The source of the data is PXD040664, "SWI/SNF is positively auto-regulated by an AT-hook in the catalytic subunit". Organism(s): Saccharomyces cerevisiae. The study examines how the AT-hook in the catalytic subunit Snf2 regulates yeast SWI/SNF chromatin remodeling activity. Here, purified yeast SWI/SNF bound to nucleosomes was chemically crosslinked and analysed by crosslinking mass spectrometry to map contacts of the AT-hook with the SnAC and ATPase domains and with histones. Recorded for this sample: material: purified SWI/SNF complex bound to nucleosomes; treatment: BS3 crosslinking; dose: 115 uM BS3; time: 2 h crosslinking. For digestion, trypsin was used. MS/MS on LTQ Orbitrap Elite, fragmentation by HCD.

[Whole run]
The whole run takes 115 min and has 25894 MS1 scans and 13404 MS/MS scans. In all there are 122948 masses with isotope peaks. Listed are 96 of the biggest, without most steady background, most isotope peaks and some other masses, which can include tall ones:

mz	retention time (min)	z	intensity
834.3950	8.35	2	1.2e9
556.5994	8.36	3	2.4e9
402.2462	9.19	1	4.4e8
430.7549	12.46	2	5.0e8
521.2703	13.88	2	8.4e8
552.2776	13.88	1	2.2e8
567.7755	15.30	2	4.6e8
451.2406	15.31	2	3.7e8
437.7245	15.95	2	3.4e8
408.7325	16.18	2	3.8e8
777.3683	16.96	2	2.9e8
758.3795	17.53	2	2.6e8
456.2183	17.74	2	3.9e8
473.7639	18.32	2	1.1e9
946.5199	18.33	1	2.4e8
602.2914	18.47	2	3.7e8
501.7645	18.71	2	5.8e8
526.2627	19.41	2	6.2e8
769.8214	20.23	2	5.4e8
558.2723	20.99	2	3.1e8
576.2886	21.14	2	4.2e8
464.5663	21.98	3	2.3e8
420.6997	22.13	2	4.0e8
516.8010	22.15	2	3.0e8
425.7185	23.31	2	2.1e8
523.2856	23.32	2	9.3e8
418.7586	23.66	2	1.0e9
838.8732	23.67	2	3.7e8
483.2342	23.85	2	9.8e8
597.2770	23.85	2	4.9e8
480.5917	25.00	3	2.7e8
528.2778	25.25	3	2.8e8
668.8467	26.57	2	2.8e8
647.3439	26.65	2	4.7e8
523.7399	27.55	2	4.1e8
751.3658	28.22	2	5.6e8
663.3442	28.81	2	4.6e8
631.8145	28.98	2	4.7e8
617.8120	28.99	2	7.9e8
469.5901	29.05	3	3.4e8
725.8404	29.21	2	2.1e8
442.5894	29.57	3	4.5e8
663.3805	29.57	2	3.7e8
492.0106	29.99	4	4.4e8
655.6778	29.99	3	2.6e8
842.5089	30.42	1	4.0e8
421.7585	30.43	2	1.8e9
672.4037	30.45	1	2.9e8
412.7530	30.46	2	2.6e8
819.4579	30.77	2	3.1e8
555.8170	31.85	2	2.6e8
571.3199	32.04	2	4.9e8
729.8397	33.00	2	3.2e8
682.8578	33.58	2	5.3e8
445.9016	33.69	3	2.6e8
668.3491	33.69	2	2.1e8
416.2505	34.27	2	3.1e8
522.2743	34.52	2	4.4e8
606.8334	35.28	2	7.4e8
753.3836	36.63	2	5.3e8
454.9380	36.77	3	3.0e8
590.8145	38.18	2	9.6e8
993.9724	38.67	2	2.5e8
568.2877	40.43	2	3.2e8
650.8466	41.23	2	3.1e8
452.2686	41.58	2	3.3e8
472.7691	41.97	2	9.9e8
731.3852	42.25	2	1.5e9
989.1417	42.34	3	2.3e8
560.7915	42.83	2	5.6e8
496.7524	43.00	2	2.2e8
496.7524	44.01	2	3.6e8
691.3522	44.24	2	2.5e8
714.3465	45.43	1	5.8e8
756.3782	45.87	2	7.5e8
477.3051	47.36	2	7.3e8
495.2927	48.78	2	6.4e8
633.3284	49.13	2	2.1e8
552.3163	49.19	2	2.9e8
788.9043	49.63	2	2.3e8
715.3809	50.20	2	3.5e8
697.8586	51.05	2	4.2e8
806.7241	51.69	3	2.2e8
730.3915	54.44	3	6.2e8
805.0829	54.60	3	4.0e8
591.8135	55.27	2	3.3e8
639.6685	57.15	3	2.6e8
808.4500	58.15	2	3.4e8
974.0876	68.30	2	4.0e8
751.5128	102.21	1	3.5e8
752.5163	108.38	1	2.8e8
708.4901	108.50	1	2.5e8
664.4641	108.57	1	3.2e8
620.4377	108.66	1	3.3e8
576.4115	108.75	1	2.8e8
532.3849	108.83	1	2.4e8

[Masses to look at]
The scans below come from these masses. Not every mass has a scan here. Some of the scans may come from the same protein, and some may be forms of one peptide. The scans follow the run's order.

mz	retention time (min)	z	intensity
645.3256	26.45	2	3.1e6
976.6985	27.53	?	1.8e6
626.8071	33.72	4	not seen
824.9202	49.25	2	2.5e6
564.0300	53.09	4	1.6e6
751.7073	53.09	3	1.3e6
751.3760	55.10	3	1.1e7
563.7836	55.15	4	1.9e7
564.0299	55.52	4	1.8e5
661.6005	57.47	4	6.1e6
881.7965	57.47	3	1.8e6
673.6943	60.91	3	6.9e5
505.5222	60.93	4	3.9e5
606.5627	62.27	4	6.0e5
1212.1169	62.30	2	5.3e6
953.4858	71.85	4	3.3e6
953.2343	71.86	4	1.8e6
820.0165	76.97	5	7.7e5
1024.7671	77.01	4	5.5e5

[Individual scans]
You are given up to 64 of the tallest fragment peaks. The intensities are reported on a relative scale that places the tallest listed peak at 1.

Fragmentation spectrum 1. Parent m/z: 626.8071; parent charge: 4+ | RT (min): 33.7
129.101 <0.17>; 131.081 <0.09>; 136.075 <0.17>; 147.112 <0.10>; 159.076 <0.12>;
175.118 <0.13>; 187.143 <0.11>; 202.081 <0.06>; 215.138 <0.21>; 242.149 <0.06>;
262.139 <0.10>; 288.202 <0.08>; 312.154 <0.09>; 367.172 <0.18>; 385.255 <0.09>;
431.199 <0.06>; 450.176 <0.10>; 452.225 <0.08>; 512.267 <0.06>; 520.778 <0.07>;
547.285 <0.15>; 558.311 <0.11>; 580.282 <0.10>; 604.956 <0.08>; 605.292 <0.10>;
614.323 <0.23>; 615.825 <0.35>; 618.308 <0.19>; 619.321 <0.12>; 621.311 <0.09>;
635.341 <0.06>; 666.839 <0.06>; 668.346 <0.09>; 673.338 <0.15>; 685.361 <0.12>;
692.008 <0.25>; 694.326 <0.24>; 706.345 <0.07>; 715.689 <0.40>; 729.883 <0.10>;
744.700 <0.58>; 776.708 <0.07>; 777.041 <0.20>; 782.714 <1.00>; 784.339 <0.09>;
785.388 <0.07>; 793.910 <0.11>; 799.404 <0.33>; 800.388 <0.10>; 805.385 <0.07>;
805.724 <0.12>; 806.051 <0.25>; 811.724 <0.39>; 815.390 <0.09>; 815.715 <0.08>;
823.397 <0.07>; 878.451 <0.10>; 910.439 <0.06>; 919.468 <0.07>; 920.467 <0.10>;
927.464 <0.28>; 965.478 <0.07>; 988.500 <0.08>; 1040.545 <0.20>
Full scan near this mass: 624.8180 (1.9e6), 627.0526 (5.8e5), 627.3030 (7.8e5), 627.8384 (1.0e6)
Annotation: 175.118 is y1 | 367.172 is y6^2 | 558.311 is y9^2 | 615.825 is y10^2 | 673.338 is y11^2 | 729.883 is y12^2 | 793.910 is y13^2 | 692.008 is y17^3 | 715.689 is y18^3 | 744.700 is y19^3 | 782.714 is y20^3 | 811.724 is y21^3 | 159.076 is b2 | 785.388 is y13-17^2 | 131.081 is a2 | 202.081 is int. SN | 242.149 is int. QL
Possible sequences:
- ASNSASREDQLDDRLIDENTVR, probability 0.99
From: RNA polymerase-associated protein LEO1 (LEO1, P38439)

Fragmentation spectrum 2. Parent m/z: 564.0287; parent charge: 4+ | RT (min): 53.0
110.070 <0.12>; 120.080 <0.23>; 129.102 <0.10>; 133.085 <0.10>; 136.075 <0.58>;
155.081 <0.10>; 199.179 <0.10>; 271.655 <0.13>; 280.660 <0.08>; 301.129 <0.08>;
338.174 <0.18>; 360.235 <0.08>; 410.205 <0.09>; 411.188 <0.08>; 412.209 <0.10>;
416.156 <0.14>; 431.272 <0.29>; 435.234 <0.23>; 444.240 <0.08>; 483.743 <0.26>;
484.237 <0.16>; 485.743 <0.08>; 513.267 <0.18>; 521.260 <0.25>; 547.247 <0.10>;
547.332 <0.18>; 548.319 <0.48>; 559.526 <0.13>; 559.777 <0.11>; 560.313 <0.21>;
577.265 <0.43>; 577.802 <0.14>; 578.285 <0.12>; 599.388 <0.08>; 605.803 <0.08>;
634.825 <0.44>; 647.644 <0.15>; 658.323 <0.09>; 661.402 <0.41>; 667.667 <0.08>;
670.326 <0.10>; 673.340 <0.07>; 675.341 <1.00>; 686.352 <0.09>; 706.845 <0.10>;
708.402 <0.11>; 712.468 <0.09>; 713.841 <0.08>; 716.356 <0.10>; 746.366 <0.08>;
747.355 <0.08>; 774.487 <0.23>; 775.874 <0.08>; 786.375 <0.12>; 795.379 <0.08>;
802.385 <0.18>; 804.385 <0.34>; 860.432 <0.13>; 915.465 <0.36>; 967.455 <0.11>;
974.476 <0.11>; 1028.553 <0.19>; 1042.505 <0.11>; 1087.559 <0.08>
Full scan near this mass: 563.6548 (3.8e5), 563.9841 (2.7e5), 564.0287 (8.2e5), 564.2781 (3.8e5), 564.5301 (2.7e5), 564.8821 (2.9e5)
Annotation: 360.235 is y3 | 431.272 is y4 | 560.313 is y5 | 280.660 is y5^2 | 675.341 is y6 | 338.174 is y6^2 | 804.385 is y7 | 967.455 is y8 | 706.845 is y12^2 | 647.644 is y16^3 | 129.102 is y1-18 | 271.655 is y5-18^2 | 658.323 is y6-17 | 786.375 is y7-18 | 410.205 is b4-18 | 411.188 is b4-17 | 686.352 is b6-18 | 412.209 is b7-18^2 | 485.743 is b8-18^2 | 1042.505 is b9-17 | 521.260 is b9-18^2 | 577.802 is b10-18^2 | 634.825 is b11-18^2 | 716.356 is b12-18^2 | 559.526 is p-18^4 | 559.777 is p-17^4 | 301.129 is int. YH | 110.070 is imm(H) | 120.080 is imm(F) | 136.075 is imm(Y)
Possible sequences:
- QALDLYHFALNYEN(deam)EAGRK, probability 0.90
From: Transcription regulatory protein SNF2 (SNF2, P22082)

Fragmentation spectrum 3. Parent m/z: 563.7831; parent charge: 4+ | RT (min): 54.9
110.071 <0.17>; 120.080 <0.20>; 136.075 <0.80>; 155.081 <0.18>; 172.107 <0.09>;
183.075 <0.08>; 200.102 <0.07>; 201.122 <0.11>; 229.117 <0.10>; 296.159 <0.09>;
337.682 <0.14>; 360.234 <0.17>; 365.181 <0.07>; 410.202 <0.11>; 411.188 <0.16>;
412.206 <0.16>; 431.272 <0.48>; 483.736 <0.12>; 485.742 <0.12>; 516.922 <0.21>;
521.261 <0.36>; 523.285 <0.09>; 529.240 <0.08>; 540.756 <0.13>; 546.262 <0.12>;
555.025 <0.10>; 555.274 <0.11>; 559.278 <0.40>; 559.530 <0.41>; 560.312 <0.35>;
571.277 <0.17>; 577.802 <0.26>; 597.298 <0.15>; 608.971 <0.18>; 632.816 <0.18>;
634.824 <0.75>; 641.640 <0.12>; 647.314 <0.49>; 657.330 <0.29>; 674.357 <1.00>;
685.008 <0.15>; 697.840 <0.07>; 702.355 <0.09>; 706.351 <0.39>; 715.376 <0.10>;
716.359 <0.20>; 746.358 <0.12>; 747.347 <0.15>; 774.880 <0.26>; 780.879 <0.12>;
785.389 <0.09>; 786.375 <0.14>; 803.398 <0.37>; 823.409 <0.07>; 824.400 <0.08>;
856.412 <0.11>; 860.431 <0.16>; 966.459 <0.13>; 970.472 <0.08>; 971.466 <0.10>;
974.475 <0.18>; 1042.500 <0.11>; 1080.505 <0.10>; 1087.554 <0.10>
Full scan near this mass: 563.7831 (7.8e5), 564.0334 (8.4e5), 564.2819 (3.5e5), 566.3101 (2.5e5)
Relative to scan 2, the neutral mass is about 0.98 Da lighter. Recurring here: that scan's y3, y4 and y5. Shifted by that mass, divided by the ion's charge: scan 2's y6 to 674.357, y6^2 to 337.682, y7 to 803.398, y8 to 966.459, y12^2 to 706.351.
Annotation: 360.234 is y3 | 431.272 is y4 | 560.312 is y5 | 674.357 is y6 | 337.682 is y6^2 | 803.398 is y7 | 966.459 is y8 | 483.736 is y8^2 | 1080.505 is y9 | 540.756 is y9^2 | 597.298 is y10^2 | 632.816 is y11^2 | 706.351 is y12^2 | 774.880 is y13^2 | 516.922 is y13^3 | 856.412 is y14^2 | 571.277 is y14^3 | 608.971 is y15^3 | 970.472 is y16^2 | 647.314 is y16^3 | 685.008 is y17^3 | 200.102 is b2 | 657.330 is y6-17 | 785.389 is y7-18 | 786.375 is y7-17 | 697.840 is y12-17^2 | 183.075 is b2-17 | 296.159 is b3-17 | 410.202 is b4-18 | 411.188 is b4-17 | 523.285 is b5-18 | 823.409 is b7-18 | 824.400 is b7-17 | 412.206 is b7-18^2 | 971.466 is b8-17 | 485.742 is b8-18^2 | 1042.500 is b9-17 | 521.261 is b9-18^2 | 577.802 is b10-18^2 | 634.824 is b11-18^2 | 716.359 is b12-18^2 | 780.879 is b13-18^2 | 172.107 is a2 | 559.278 is p-18^4 | 559.530 is p-17^4 | 201.122 is int. LD-28 | 229.117 is int. LD | 529.240 is int. DLYH | 110.071 is imm(H) | 120.080 is imm(F) | 136.075 is imm(Y)
Possible sequences:
- QALDLYHFALNYENEAGRK, probability 0.99
From: Transcription regulatory protein SNF2 (SNF2, P22082)

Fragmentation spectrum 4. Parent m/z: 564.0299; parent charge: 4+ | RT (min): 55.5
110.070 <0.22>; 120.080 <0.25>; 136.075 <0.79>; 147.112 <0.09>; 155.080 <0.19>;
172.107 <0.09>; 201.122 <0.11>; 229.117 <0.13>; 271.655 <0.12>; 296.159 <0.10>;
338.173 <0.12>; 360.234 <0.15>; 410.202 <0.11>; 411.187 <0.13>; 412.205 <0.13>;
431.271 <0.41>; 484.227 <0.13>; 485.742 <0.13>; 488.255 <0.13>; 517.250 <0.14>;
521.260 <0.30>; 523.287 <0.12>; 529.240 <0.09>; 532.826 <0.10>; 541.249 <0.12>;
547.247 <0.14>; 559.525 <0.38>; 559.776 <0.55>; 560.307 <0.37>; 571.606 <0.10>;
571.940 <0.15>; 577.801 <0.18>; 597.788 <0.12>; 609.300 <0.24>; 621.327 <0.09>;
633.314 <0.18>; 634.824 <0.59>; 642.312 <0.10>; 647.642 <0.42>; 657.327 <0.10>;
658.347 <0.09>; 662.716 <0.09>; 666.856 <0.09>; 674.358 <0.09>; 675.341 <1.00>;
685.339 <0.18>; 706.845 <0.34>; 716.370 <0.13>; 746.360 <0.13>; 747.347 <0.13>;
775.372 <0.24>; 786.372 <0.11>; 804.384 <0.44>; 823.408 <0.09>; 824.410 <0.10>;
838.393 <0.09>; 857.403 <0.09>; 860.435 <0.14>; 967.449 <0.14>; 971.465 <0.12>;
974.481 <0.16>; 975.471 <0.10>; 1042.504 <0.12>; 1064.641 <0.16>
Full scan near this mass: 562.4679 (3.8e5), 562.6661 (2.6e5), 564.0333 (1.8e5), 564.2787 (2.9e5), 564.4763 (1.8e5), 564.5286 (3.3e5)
The same precursor as scan 2, but 3 min later. The peaks in common include scan 2's y4, y5, y6, y6^2, y7, y8, y12^2 and y16^3.
Annotation: 147.112 is y1 | 360.234 is y3 | 431.271 is y4 | 560.307 is y5 | 675.341 is y6 | 338.173 is y6^2 | 804.384 is y7 | 967.449 is y8 | 484.227 is y8^2 | 541.249 is y9^2 | 597.788 is y10^2 | 633.314 is y11^2 | 706.845 is y12^2 | 775.372 is y13^2 | 517.250 is y13^3 | 571.606 is y14^3 | 609.300 is y15^3 | 647.642 is y16^3 | 685.339 is y17^3 | 271.655 is y5-18^2 | 657.327 is y6-18 | 786.372 is y7-18 | 296.159 is b3-17 | 410.202 is b4-18 | 411.187 is b4-17 | 523.287 is b5-18 | 823.408 is b7-18 | 412.205 is b7-18^2 | 971.465 is b8-17 | 485.742 is b8-18^2 | 1042.504 is b9-17 | 521.260 is b9-18^2 | 577.801 is b10-18^2 | 634.824 is b11-18^2 | 838.393 is b14-18^2 | 172.107 is a2 | 559.525 is p-18^4 | 559.776 is p-17^4 | 201.122 is int. LD-28 | 229.117 is int. LD | 529.240 is int. DLYH | 110.070 is imm(H) | 120.080 is imm(F) | 136.075 is imm(Y) | 571.940 is y14^3 isotope
Possible sequences:
- QALDLYHFALNYEN(deam)EAGRK, probability 0.99
From: Transcription regulatory protein SNF2 (SNF2, P22082)

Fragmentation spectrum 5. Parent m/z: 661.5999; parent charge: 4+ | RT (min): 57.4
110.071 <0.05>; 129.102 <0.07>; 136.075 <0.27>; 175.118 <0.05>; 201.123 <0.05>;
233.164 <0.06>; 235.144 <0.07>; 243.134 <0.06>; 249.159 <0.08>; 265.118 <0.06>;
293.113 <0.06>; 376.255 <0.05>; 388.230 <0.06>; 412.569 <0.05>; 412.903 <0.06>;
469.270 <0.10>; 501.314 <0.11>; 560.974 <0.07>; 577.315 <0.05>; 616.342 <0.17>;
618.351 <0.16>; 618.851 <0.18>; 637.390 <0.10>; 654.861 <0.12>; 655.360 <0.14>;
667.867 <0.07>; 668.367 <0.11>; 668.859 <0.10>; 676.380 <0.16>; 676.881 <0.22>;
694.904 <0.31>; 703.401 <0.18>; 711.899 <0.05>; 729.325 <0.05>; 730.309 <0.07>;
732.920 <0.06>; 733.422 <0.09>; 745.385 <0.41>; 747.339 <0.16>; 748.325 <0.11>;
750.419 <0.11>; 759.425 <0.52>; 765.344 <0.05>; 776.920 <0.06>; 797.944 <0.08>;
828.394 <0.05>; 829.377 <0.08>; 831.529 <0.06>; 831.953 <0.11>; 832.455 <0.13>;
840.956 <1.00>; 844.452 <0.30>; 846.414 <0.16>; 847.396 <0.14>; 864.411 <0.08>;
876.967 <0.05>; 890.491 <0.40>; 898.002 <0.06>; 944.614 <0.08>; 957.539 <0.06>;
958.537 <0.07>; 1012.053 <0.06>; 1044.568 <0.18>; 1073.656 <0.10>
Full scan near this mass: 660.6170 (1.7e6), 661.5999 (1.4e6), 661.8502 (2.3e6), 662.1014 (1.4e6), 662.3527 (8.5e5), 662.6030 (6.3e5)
Annotation: 376.255 is y3 | 831.529 is y7 | 944.614 is y8 | 1073.656 is y9 | 637.390 is y11^2 | 694.904 is y12^2 | 759.425 is y13^2 | 840.956 is y14^2 | 560.974 is y14^3 | 890.491 is y15^2 | 1012.053 is y18^2 | 765.344 is b7 | 864.411 is b8 | 129.102 is y1-18 | 750.419 is y13-18^2 | 831.953 is y14-18^2 | 249.159 is a2 | 201.123 is int. SL | 243.134 is int. LE | 265.118 is int. YE-28 | 293.113 is int. YE | 136.075 is imm(Y) | 832.455 is y14-18^2 isotope
Possible sequences:
- IYNTEGSVVYEDSLELEKVVTKK, probability 0.99
From: Transcription regulatory protein SNF2 (SNF2, P22082)

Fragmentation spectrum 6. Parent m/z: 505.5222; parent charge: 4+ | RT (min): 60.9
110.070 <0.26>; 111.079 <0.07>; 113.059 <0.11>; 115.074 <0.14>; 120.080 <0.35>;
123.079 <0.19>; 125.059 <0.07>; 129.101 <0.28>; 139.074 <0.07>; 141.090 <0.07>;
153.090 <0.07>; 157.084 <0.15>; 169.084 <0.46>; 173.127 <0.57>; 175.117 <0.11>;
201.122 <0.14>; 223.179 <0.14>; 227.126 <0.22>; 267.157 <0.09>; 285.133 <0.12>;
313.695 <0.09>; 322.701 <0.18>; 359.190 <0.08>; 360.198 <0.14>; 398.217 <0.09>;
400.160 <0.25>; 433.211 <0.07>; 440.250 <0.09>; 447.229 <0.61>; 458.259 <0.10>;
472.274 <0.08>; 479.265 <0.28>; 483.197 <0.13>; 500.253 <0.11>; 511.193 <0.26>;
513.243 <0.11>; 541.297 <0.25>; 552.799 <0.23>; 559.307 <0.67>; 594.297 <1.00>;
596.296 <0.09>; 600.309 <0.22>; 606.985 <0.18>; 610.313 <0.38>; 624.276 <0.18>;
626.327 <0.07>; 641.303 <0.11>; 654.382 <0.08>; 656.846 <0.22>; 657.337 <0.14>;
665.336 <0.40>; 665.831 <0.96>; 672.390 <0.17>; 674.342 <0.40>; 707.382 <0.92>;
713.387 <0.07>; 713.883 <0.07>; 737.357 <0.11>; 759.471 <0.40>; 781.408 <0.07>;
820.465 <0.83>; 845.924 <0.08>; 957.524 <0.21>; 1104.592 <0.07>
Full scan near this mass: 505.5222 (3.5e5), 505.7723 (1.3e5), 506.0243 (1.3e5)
Annotation: 175.117 is y1 | 360.198 is y3 | 447.229 is y4 | 594.297 is y5 | 707.382 is y6 | 820.465 is y7 | 957.524 is y8 | 479.265 is y8^2 | 1104.592 is y9 | 552.799 is y9^2 | 610.313 is y10^2 | 674.342 is y11^2 | 781.408 is y13^2 | 845.924 is y14^2 | 606.985 is y15^3 | 201.122 is b2 | 458.259 is b4 | 559.307 is b5 | 672.390 is b6 | 600.309 is b10^2 | 656.846 is b11^2 | 713.387 is b12^2 | 665.336 is y11-18^2 | 665.831 is y11-17^2 | 440.250 is b4-18 | 541.297 is b5-18 | 654.382 is b6-18 | 173.127 is a2 | 285.133 is int. FH | 359.190 is int. KET | 398.217 is int. FHL | 400.160 is int. DFH | 472.274 is int. LKET | 513.243 is int. DFHL | 110.070 is imm(H) | 120.080 is imm(F) | 713.883 is b12^2 isotope
Possible sequences:
- SLKETLQDFHLIFSNAR, probability 0.99
From: Transcription regulatory protein SNF2 (SNF2, P22082)

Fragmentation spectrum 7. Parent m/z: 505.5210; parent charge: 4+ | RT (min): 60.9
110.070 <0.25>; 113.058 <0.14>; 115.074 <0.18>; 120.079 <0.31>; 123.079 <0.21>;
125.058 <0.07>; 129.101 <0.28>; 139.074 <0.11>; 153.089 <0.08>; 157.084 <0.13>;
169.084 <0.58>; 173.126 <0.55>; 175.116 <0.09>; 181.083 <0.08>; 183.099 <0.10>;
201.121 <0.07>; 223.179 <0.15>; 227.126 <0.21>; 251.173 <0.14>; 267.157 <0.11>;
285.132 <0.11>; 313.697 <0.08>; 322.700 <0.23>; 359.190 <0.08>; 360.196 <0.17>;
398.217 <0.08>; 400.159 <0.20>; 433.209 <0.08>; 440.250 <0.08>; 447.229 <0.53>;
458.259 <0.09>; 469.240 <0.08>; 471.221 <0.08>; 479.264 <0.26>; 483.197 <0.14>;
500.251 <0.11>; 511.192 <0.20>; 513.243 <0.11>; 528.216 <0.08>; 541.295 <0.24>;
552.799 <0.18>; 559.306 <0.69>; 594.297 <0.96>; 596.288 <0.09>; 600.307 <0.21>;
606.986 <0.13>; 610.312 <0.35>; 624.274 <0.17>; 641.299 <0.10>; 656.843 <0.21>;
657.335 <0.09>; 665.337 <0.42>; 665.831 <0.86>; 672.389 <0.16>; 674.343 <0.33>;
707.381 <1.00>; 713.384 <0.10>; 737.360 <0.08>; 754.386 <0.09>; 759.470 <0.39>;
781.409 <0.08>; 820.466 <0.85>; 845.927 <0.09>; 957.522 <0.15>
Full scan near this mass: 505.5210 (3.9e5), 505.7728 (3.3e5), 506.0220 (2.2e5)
Same precursor as scan 6 and at about the same time. Shared peaks include that scan's y8, y8^2, y9^2, y10^2, y11^2, y13^2, y14^2 and y15^3.
Annotation: 175.116 is y1 | 360.196 is y3 | 447.229 is y4 | 594.297 is y5 | 707.381 is y6 | 820.466 is y7 | 957.522 is y8 | 479.264 is y8^2 | 552.799 is y9^2 | 610.312 is y10^2 | 674.343 is y11^2 | 781.409 is y13^2 | 845.927 is y14^2 | 606.986 is y15^3 | 201.121 is b2 | 458.259 is b4 | 559.306 is b5 | 672.389 is b6 | 600.307 is b10^2 | 656.843 is b11^2 | 713.384 is b12^2 | 665.337 is y11-18^2 | 665.831 is y11-17^2 | 440.250 is b4-18 | 541.295 is b5-18 | 173.126 is a2 | 285.132 is int. FH | 359.190 is int. KET | 398.217 is int. FHL | 400.159 is int. DFH | 513.243 is int. DFHL | 528.216 is int. QDFH | 110.070 is imm(H) | 120.079 is imm(F)
Possible sequences:
- SLKETLQDFHLIFSNAR, probability 0.99
From: Transcription regulatory protein SNF2 (SNF2, P22082)

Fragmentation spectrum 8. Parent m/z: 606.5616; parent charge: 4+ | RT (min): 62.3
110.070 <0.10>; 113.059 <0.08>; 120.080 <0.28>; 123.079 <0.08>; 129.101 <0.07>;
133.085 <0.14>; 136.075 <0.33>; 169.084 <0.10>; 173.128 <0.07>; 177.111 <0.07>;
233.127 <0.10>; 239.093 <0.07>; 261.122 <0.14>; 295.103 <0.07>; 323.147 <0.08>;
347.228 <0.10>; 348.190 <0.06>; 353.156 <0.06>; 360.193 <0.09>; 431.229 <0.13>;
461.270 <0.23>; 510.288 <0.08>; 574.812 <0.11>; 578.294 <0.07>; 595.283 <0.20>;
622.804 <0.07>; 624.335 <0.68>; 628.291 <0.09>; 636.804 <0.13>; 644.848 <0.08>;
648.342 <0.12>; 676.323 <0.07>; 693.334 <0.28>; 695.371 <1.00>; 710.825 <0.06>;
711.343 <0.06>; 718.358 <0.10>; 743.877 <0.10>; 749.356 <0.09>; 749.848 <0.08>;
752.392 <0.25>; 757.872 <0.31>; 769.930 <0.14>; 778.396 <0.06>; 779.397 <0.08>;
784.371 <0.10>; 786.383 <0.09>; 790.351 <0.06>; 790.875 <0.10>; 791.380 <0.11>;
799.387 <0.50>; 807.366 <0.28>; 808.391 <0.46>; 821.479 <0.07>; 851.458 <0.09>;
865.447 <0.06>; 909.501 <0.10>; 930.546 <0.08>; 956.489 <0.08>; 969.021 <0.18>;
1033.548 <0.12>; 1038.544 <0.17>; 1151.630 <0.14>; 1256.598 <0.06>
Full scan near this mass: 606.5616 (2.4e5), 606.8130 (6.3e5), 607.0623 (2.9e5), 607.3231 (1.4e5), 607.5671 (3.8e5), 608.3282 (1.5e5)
Annotation: 347.228 is y3 | 461.270 is y4 | 624.335 is y5 | 695.371 is y6 | 348.190 is y6^2 | 909.501 is y8 | 1038.544 is y9 | 1151.630 is y10 | 644.848 is y11^2 | 752.392 is y13^2 | 261.122 is b2 | 360.193 is b3 | 431.229 is b4 | 578.294 is b5 | 807.366 is b7 | 636.804 is b11^2 | 757.872 is b13^2 | 808.391 is b14^2 | 129.101 is y1-18 | 743.877 is y13-17^2 | 628.291 is b11-17^2 | 749.356 is b13-17^2 | 799.387 is b14-18^2 | 233.127 is a2 | 353.156 is int. NTH | 110.070 is imm(H) | 120.080 is imm(F) | 136.075 is imm(Y)
Possible sequences:
- YPVAFDNINTHIETLAYNSLK, probability 0.95
From: Transcription regulatory protein SNF2 (SNF2, P22082)

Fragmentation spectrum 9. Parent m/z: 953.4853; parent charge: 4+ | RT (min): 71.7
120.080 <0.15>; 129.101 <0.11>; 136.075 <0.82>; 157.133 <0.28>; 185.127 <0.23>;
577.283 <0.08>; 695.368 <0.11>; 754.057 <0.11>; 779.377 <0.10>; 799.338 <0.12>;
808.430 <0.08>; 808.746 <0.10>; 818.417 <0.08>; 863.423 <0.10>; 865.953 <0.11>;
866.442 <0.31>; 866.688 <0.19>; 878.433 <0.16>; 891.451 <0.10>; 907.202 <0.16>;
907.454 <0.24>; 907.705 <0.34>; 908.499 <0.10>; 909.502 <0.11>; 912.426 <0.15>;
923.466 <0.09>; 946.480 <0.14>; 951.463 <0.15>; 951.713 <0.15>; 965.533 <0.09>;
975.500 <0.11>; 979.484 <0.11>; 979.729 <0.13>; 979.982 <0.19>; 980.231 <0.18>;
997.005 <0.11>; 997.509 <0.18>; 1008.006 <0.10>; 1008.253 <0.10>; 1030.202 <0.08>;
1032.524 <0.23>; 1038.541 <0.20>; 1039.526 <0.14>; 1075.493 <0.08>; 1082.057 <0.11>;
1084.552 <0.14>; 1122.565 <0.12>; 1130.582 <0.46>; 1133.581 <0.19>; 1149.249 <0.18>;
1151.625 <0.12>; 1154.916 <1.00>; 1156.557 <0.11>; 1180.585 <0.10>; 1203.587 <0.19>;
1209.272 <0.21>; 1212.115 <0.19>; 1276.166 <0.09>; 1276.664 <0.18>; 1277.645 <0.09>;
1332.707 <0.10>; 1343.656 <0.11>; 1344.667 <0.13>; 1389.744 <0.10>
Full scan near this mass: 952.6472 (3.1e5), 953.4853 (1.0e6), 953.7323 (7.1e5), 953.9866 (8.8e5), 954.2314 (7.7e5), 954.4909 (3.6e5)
Annotation: 695.368 is y6 | 909.502 is y8 | 1038.541 is y9 | 1151.625 is y10 | 1389.744 is y12 | 865.953 is y15^2 | 923.466 is y16^2 | 997.005 is y17^2 | 1032.524 is y18^2 | 1082.057 is y19^2 | 1130.582 is y20^2 | 754.057 is y20^3 | 1212.115 is y21^2 | 1276.166 is y22^2 | 1332.707 is y23^2 | 975.500 is y25^3 | 1122.565 is y28^3 | 1154.916 is y29^3 | 866.442 is y29^4 | 1209.272 is y30^3 | 907.202 is y30^4 | 185.127 is b2 | 129.101 is y1-18 | 1203.587 is y21-17^2 | 157.133 is a2 | 120.080 is imm(F) | 136.075 is imm(Y) | 866.688 is y29^4 isotope | 907.454 is y30^4 isotope | 907.705 is y30^4 2nd isotope | 997.509 is y17^2 isotope | 1276.664 is y22^2 isotope
Possible sequences:
- ALYPDYYM(ox)IIKYPVAFDNINTHIETLAYNSLK isolated at M+1, probability 0.99
From: Transcription regulatory protein SNF2 (SNF2, P22082)

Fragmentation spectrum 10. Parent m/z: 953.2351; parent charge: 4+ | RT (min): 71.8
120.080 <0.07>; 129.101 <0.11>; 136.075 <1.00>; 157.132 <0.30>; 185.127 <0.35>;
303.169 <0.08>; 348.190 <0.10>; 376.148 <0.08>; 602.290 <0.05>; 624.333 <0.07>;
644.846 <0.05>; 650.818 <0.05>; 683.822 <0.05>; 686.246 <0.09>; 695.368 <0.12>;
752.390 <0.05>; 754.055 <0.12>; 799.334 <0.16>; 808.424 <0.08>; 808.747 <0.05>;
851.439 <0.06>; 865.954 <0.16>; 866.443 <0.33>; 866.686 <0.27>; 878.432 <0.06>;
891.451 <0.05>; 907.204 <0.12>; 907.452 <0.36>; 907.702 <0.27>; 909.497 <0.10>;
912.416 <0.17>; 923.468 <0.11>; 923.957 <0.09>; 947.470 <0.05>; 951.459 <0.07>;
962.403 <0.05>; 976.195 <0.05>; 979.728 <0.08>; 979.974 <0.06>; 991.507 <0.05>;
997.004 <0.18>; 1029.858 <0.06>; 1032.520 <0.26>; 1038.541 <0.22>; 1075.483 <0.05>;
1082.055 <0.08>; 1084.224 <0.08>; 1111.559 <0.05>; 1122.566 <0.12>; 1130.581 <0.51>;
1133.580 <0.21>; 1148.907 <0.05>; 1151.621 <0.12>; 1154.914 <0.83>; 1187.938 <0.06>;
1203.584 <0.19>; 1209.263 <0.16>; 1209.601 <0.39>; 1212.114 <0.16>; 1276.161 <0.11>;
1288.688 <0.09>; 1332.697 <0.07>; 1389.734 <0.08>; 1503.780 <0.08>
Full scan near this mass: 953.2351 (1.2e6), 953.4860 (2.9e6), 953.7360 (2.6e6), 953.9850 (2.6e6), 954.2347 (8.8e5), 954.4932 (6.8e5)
Against scan 8, the neutral mass is about 1386.69 Da heavier. Recurring here: that scan's y5, y6, y8, y9, y10, y11^2 and y13^2.
Annotation: 624.333 is y5 | 695.368 is y6 | 909.497 is y8 | 1038.541 is y9 | 1151.621 is y10 | 1288.688 is y11 | 644.846 is y11^2 | 1389.734 is y12 | 1503.780 is y13 | 752.390 is y13^2 | 865.954 is y15^2 | 923.468 is y16^2 | 997.004 is y17^2 | 1032.520 is y18^2 | 1082.055 is y19^2 | 1130.581 is y20^2 | 754.055 is y20^3 | 1212.114 is y21^2 | 1276.161 is y22^2 | 1332.697 is y23^2 | 1029.858 is y26^3 | 1084.224 is y27^3 | 1122.566 is y28^3 | 1154.914 is y29^3 | 1209.263 is y30^3 | 907.204 is y30^4 | 185.127 is b2 | 348.190 is b3 | 129.101 is y1-18 | 157.132 is a2 | 376.148 is int. YPD | 686.246 is int. PDYYM(ox) | 799.334 is int. PDYYM(ox)I | 120.080 is imm(F) | 136.075 is imm(Y) | 907.452 is y30^4 isotope | 907.702 is y30^4 2nd isotope | 1209.601 is y30^3 isotope
Possible sequences:
- ALYPDYYM(ox)IIKYPVAFDNINTHIETLAYNSLK, probability 0.99
From: Transcription regulatory protein SNF2 (SNF2, P22082)

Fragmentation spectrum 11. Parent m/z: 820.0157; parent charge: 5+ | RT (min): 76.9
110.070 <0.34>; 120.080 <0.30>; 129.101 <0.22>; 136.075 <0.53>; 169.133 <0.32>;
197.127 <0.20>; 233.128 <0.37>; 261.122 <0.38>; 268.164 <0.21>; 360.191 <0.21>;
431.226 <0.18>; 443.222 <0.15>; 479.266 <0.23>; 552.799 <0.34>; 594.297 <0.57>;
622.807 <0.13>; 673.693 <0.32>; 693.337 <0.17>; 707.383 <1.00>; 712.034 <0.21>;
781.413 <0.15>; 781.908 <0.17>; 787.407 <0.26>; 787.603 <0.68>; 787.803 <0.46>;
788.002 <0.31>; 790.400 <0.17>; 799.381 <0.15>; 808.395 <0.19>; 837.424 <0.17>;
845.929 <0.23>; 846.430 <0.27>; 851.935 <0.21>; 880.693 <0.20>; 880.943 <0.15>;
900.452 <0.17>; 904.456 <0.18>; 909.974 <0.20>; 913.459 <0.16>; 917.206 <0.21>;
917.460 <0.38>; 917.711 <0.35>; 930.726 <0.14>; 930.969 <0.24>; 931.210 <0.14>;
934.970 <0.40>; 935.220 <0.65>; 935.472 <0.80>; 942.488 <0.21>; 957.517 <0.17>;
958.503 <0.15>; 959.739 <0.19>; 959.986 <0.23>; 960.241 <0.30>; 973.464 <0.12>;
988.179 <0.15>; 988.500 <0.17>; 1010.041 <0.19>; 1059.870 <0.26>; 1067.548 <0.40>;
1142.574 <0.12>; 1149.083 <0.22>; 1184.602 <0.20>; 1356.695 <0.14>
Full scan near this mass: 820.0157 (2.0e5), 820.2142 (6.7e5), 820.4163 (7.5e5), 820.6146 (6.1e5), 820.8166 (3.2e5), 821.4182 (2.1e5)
Against scan 8, this peptide measures about 1672.82 Da heavier. Shared peaks include scan 8's b2, b3, b4 and b14^2. Shifted by that mass, divided by the ion's charge: scan 8's y6^2 to 1184.602 (y20^2 here).
Annotation: 594.297 is y5 | 707.383 is y6 | 957.517 is y8 | 479.266 is y8^2 | 552.799 is y9^2 | 781.413 is y13^2 | 845.929 is y14^2 | 909.974 is y15^2 | 1010.041 is y17^2 | 673.693 is y17^3 | 1067.548 is y18^2 | 712.034 is y18^3 | 1149.083 is y19^2 | 1184.602 is y20^2 | 904.456 is y23^3 | 261.122 is b2 | 360.191 is b3 | 431.226 is b4 | 808.395 is b14^2 | 900.452 is b16^2 | 837.424 is y14-17^2 | 799.381 is b14-18^2 | 973.464 is b17-17^2 | 233.128 is a2 | 169.133 is int. PV-28 | 197.127 is int. PV | 268.164 is int. PVA | 443.222 is int. NINT | 110.070 is imm(H) | 120.080 is imm(F) | 136.075 is imm(Y) | 781.908 is y13^2 isotope | 846.430 is y14^2 isotope
Possible sequences:
- YPVAFDNINTHIETLAYN(deam)SLKETLQDFHLIFSNAR, probability 0.98
From: Transcription regulatory protein SNF2 (SNF2, P22082)

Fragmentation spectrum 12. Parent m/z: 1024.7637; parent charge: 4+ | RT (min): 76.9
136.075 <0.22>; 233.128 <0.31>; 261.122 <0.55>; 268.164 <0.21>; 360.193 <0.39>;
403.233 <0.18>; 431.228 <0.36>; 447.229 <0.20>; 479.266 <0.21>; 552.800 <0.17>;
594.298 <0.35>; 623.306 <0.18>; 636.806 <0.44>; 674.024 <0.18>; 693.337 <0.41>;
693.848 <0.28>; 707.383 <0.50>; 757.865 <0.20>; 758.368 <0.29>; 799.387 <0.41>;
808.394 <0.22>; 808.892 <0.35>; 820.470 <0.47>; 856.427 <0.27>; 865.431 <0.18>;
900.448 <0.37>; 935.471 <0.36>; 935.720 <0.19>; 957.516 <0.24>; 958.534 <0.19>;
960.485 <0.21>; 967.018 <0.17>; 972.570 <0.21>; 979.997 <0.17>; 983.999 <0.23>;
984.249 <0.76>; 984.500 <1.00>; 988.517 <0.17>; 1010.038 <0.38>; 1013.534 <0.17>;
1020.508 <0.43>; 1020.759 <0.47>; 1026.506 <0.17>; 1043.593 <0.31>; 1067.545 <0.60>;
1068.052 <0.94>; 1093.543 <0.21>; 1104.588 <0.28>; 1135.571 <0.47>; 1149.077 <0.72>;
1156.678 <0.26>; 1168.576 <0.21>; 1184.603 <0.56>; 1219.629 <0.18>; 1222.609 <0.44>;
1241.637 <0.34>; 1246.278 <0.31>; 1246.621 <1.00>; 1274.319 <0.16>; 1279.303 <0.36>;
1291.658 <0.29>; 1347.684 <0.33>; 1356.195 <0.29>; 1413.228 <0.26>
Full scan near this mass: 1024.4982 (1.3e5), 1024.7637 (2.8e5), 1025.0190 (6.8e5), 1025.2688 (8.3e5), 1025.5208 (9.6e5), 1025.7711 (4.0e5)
The same neutral mass as scan 11, in a different charge state and at about the same time. Recurring here: that scan's y6, y8, y8^2, y9^2, y17^2, y18^2, y19^2 and y20^2.
Annotation: 447.229 is y4 | 594.298 is y5 | 707.383 is y6 | 820.470 is y7 | 957.516 is y8 | 479.266 is y8^2 | 1104.588 is y9 | 552.800 is y9^2 | 1219.629 is y10 | 1347.684 is y11 | 1010.038 is y17^2 | 1067.545 is y18^2 | 1149.077 is y19^2 | 1184.603 is y20^2 | 1291.658 is y22^2 | 1356.195 is y23^2 | 1222.609 is y31^3 | 1279.303 is y33^3 | 983.999 is y34^4 | 261.122 is b2 | 360.193 is b3 | 431.228 is b4 | 693.337 is b6 | 636.806 is b11^2 | 757.865 is b13^2 | 808.394 is b14^2 | 900.448 is b16^2 | 1246.278 is b32^3 | 799.387 is b14-18^2 | 856.427 is b15-17^2 | 233.128 is a2 | 403.233 is a4 | 1020.508 is p-17^4 | 268.164 is int. PVA | 136.075 is imm(Y) | 758.368 is b13^2 isotope | 808.892 is b14^2 isotope | 984.249 is y34^4 isotope | 984.500 is y34^4 2nd isotope | 1020.759 is p-17^4 isotope | 1068.052 is y18^2 isotope | 1246.621 is b32^3 isotope
Possible sequences:
- YPVAFDNINTHIETLAYN(deam)SLKETLQDFHLIFSNAR, probability 0.95
From: Transcription regulatory protein SNF2 (SNF2, P22082)

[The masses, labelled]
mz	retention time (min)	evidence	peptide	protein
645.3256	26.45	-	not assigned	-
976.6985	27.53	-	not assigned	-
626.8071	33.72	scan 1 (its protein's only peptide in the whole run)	ASNSASREDQLDDRLIDENTVR	LEO1 (rests on one peptide)
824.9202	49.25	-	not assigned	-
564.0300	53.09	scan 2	QALDLYHFALNYEN(deam)EAGRK	SNF2
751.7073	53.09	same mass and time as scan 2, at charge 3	QALDLYHFALNYEN(deam)EAGRK	SNF2
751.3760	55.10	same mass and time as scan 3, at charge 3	QALDLYHFALNYENEAGRK	SNF2
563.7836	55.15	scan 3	QALDLYHFALNYENEAGRK	SNF2
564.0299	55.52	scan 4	QALDLYHFALNYEN(deam)EAGRK	SNF2
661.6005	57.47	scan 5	IYNTEGSVVYEDSLELEKVVTKK	SNF2
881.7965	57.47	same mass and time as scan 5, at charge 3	IYNTEGSVVYEDSLELEKVVTKK	SNF2
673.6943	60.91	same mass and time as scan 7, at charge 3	SLKETLQDFHLIFSNAR	SNF2
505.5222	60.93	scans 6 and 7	SLKETLQDFHLIFSNAR	SNF2
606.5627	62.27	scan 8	YPVAFDNINTHIETLAYNSLK	SNF2
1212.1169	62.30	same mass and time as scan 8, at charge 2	YPVAFDNINTHIETLAYNSLK	SNF2
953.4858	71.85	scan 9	ALYPDYYM(ox)IIKYPVAFDNINTHIETLAYNSLK isolated at M+1	SNF2
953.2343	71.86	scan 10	ALYPDYYM(ox)IIKYPVAFDNINTHIETLAYNSLK	SNF2
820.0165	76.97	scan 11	YPVAFDNINTHIETLAYN(deam)SLKETLQDFHLIFSNAR	SNF2
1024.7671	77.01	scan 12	YPVAFDNINTHIETLAYN(deam)SLKETLQDFHLIFSNAR	SNF2

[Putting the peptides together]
- Scans 2, 3, 4, 5, 6, 7, 8, 9, 10, 11 and 12: 6 peptides of Transcription regulatory protein SNF2 (SNF2, P22082). These scans cover residues 1553-1571 and 1583-1651 of its 1703 residues.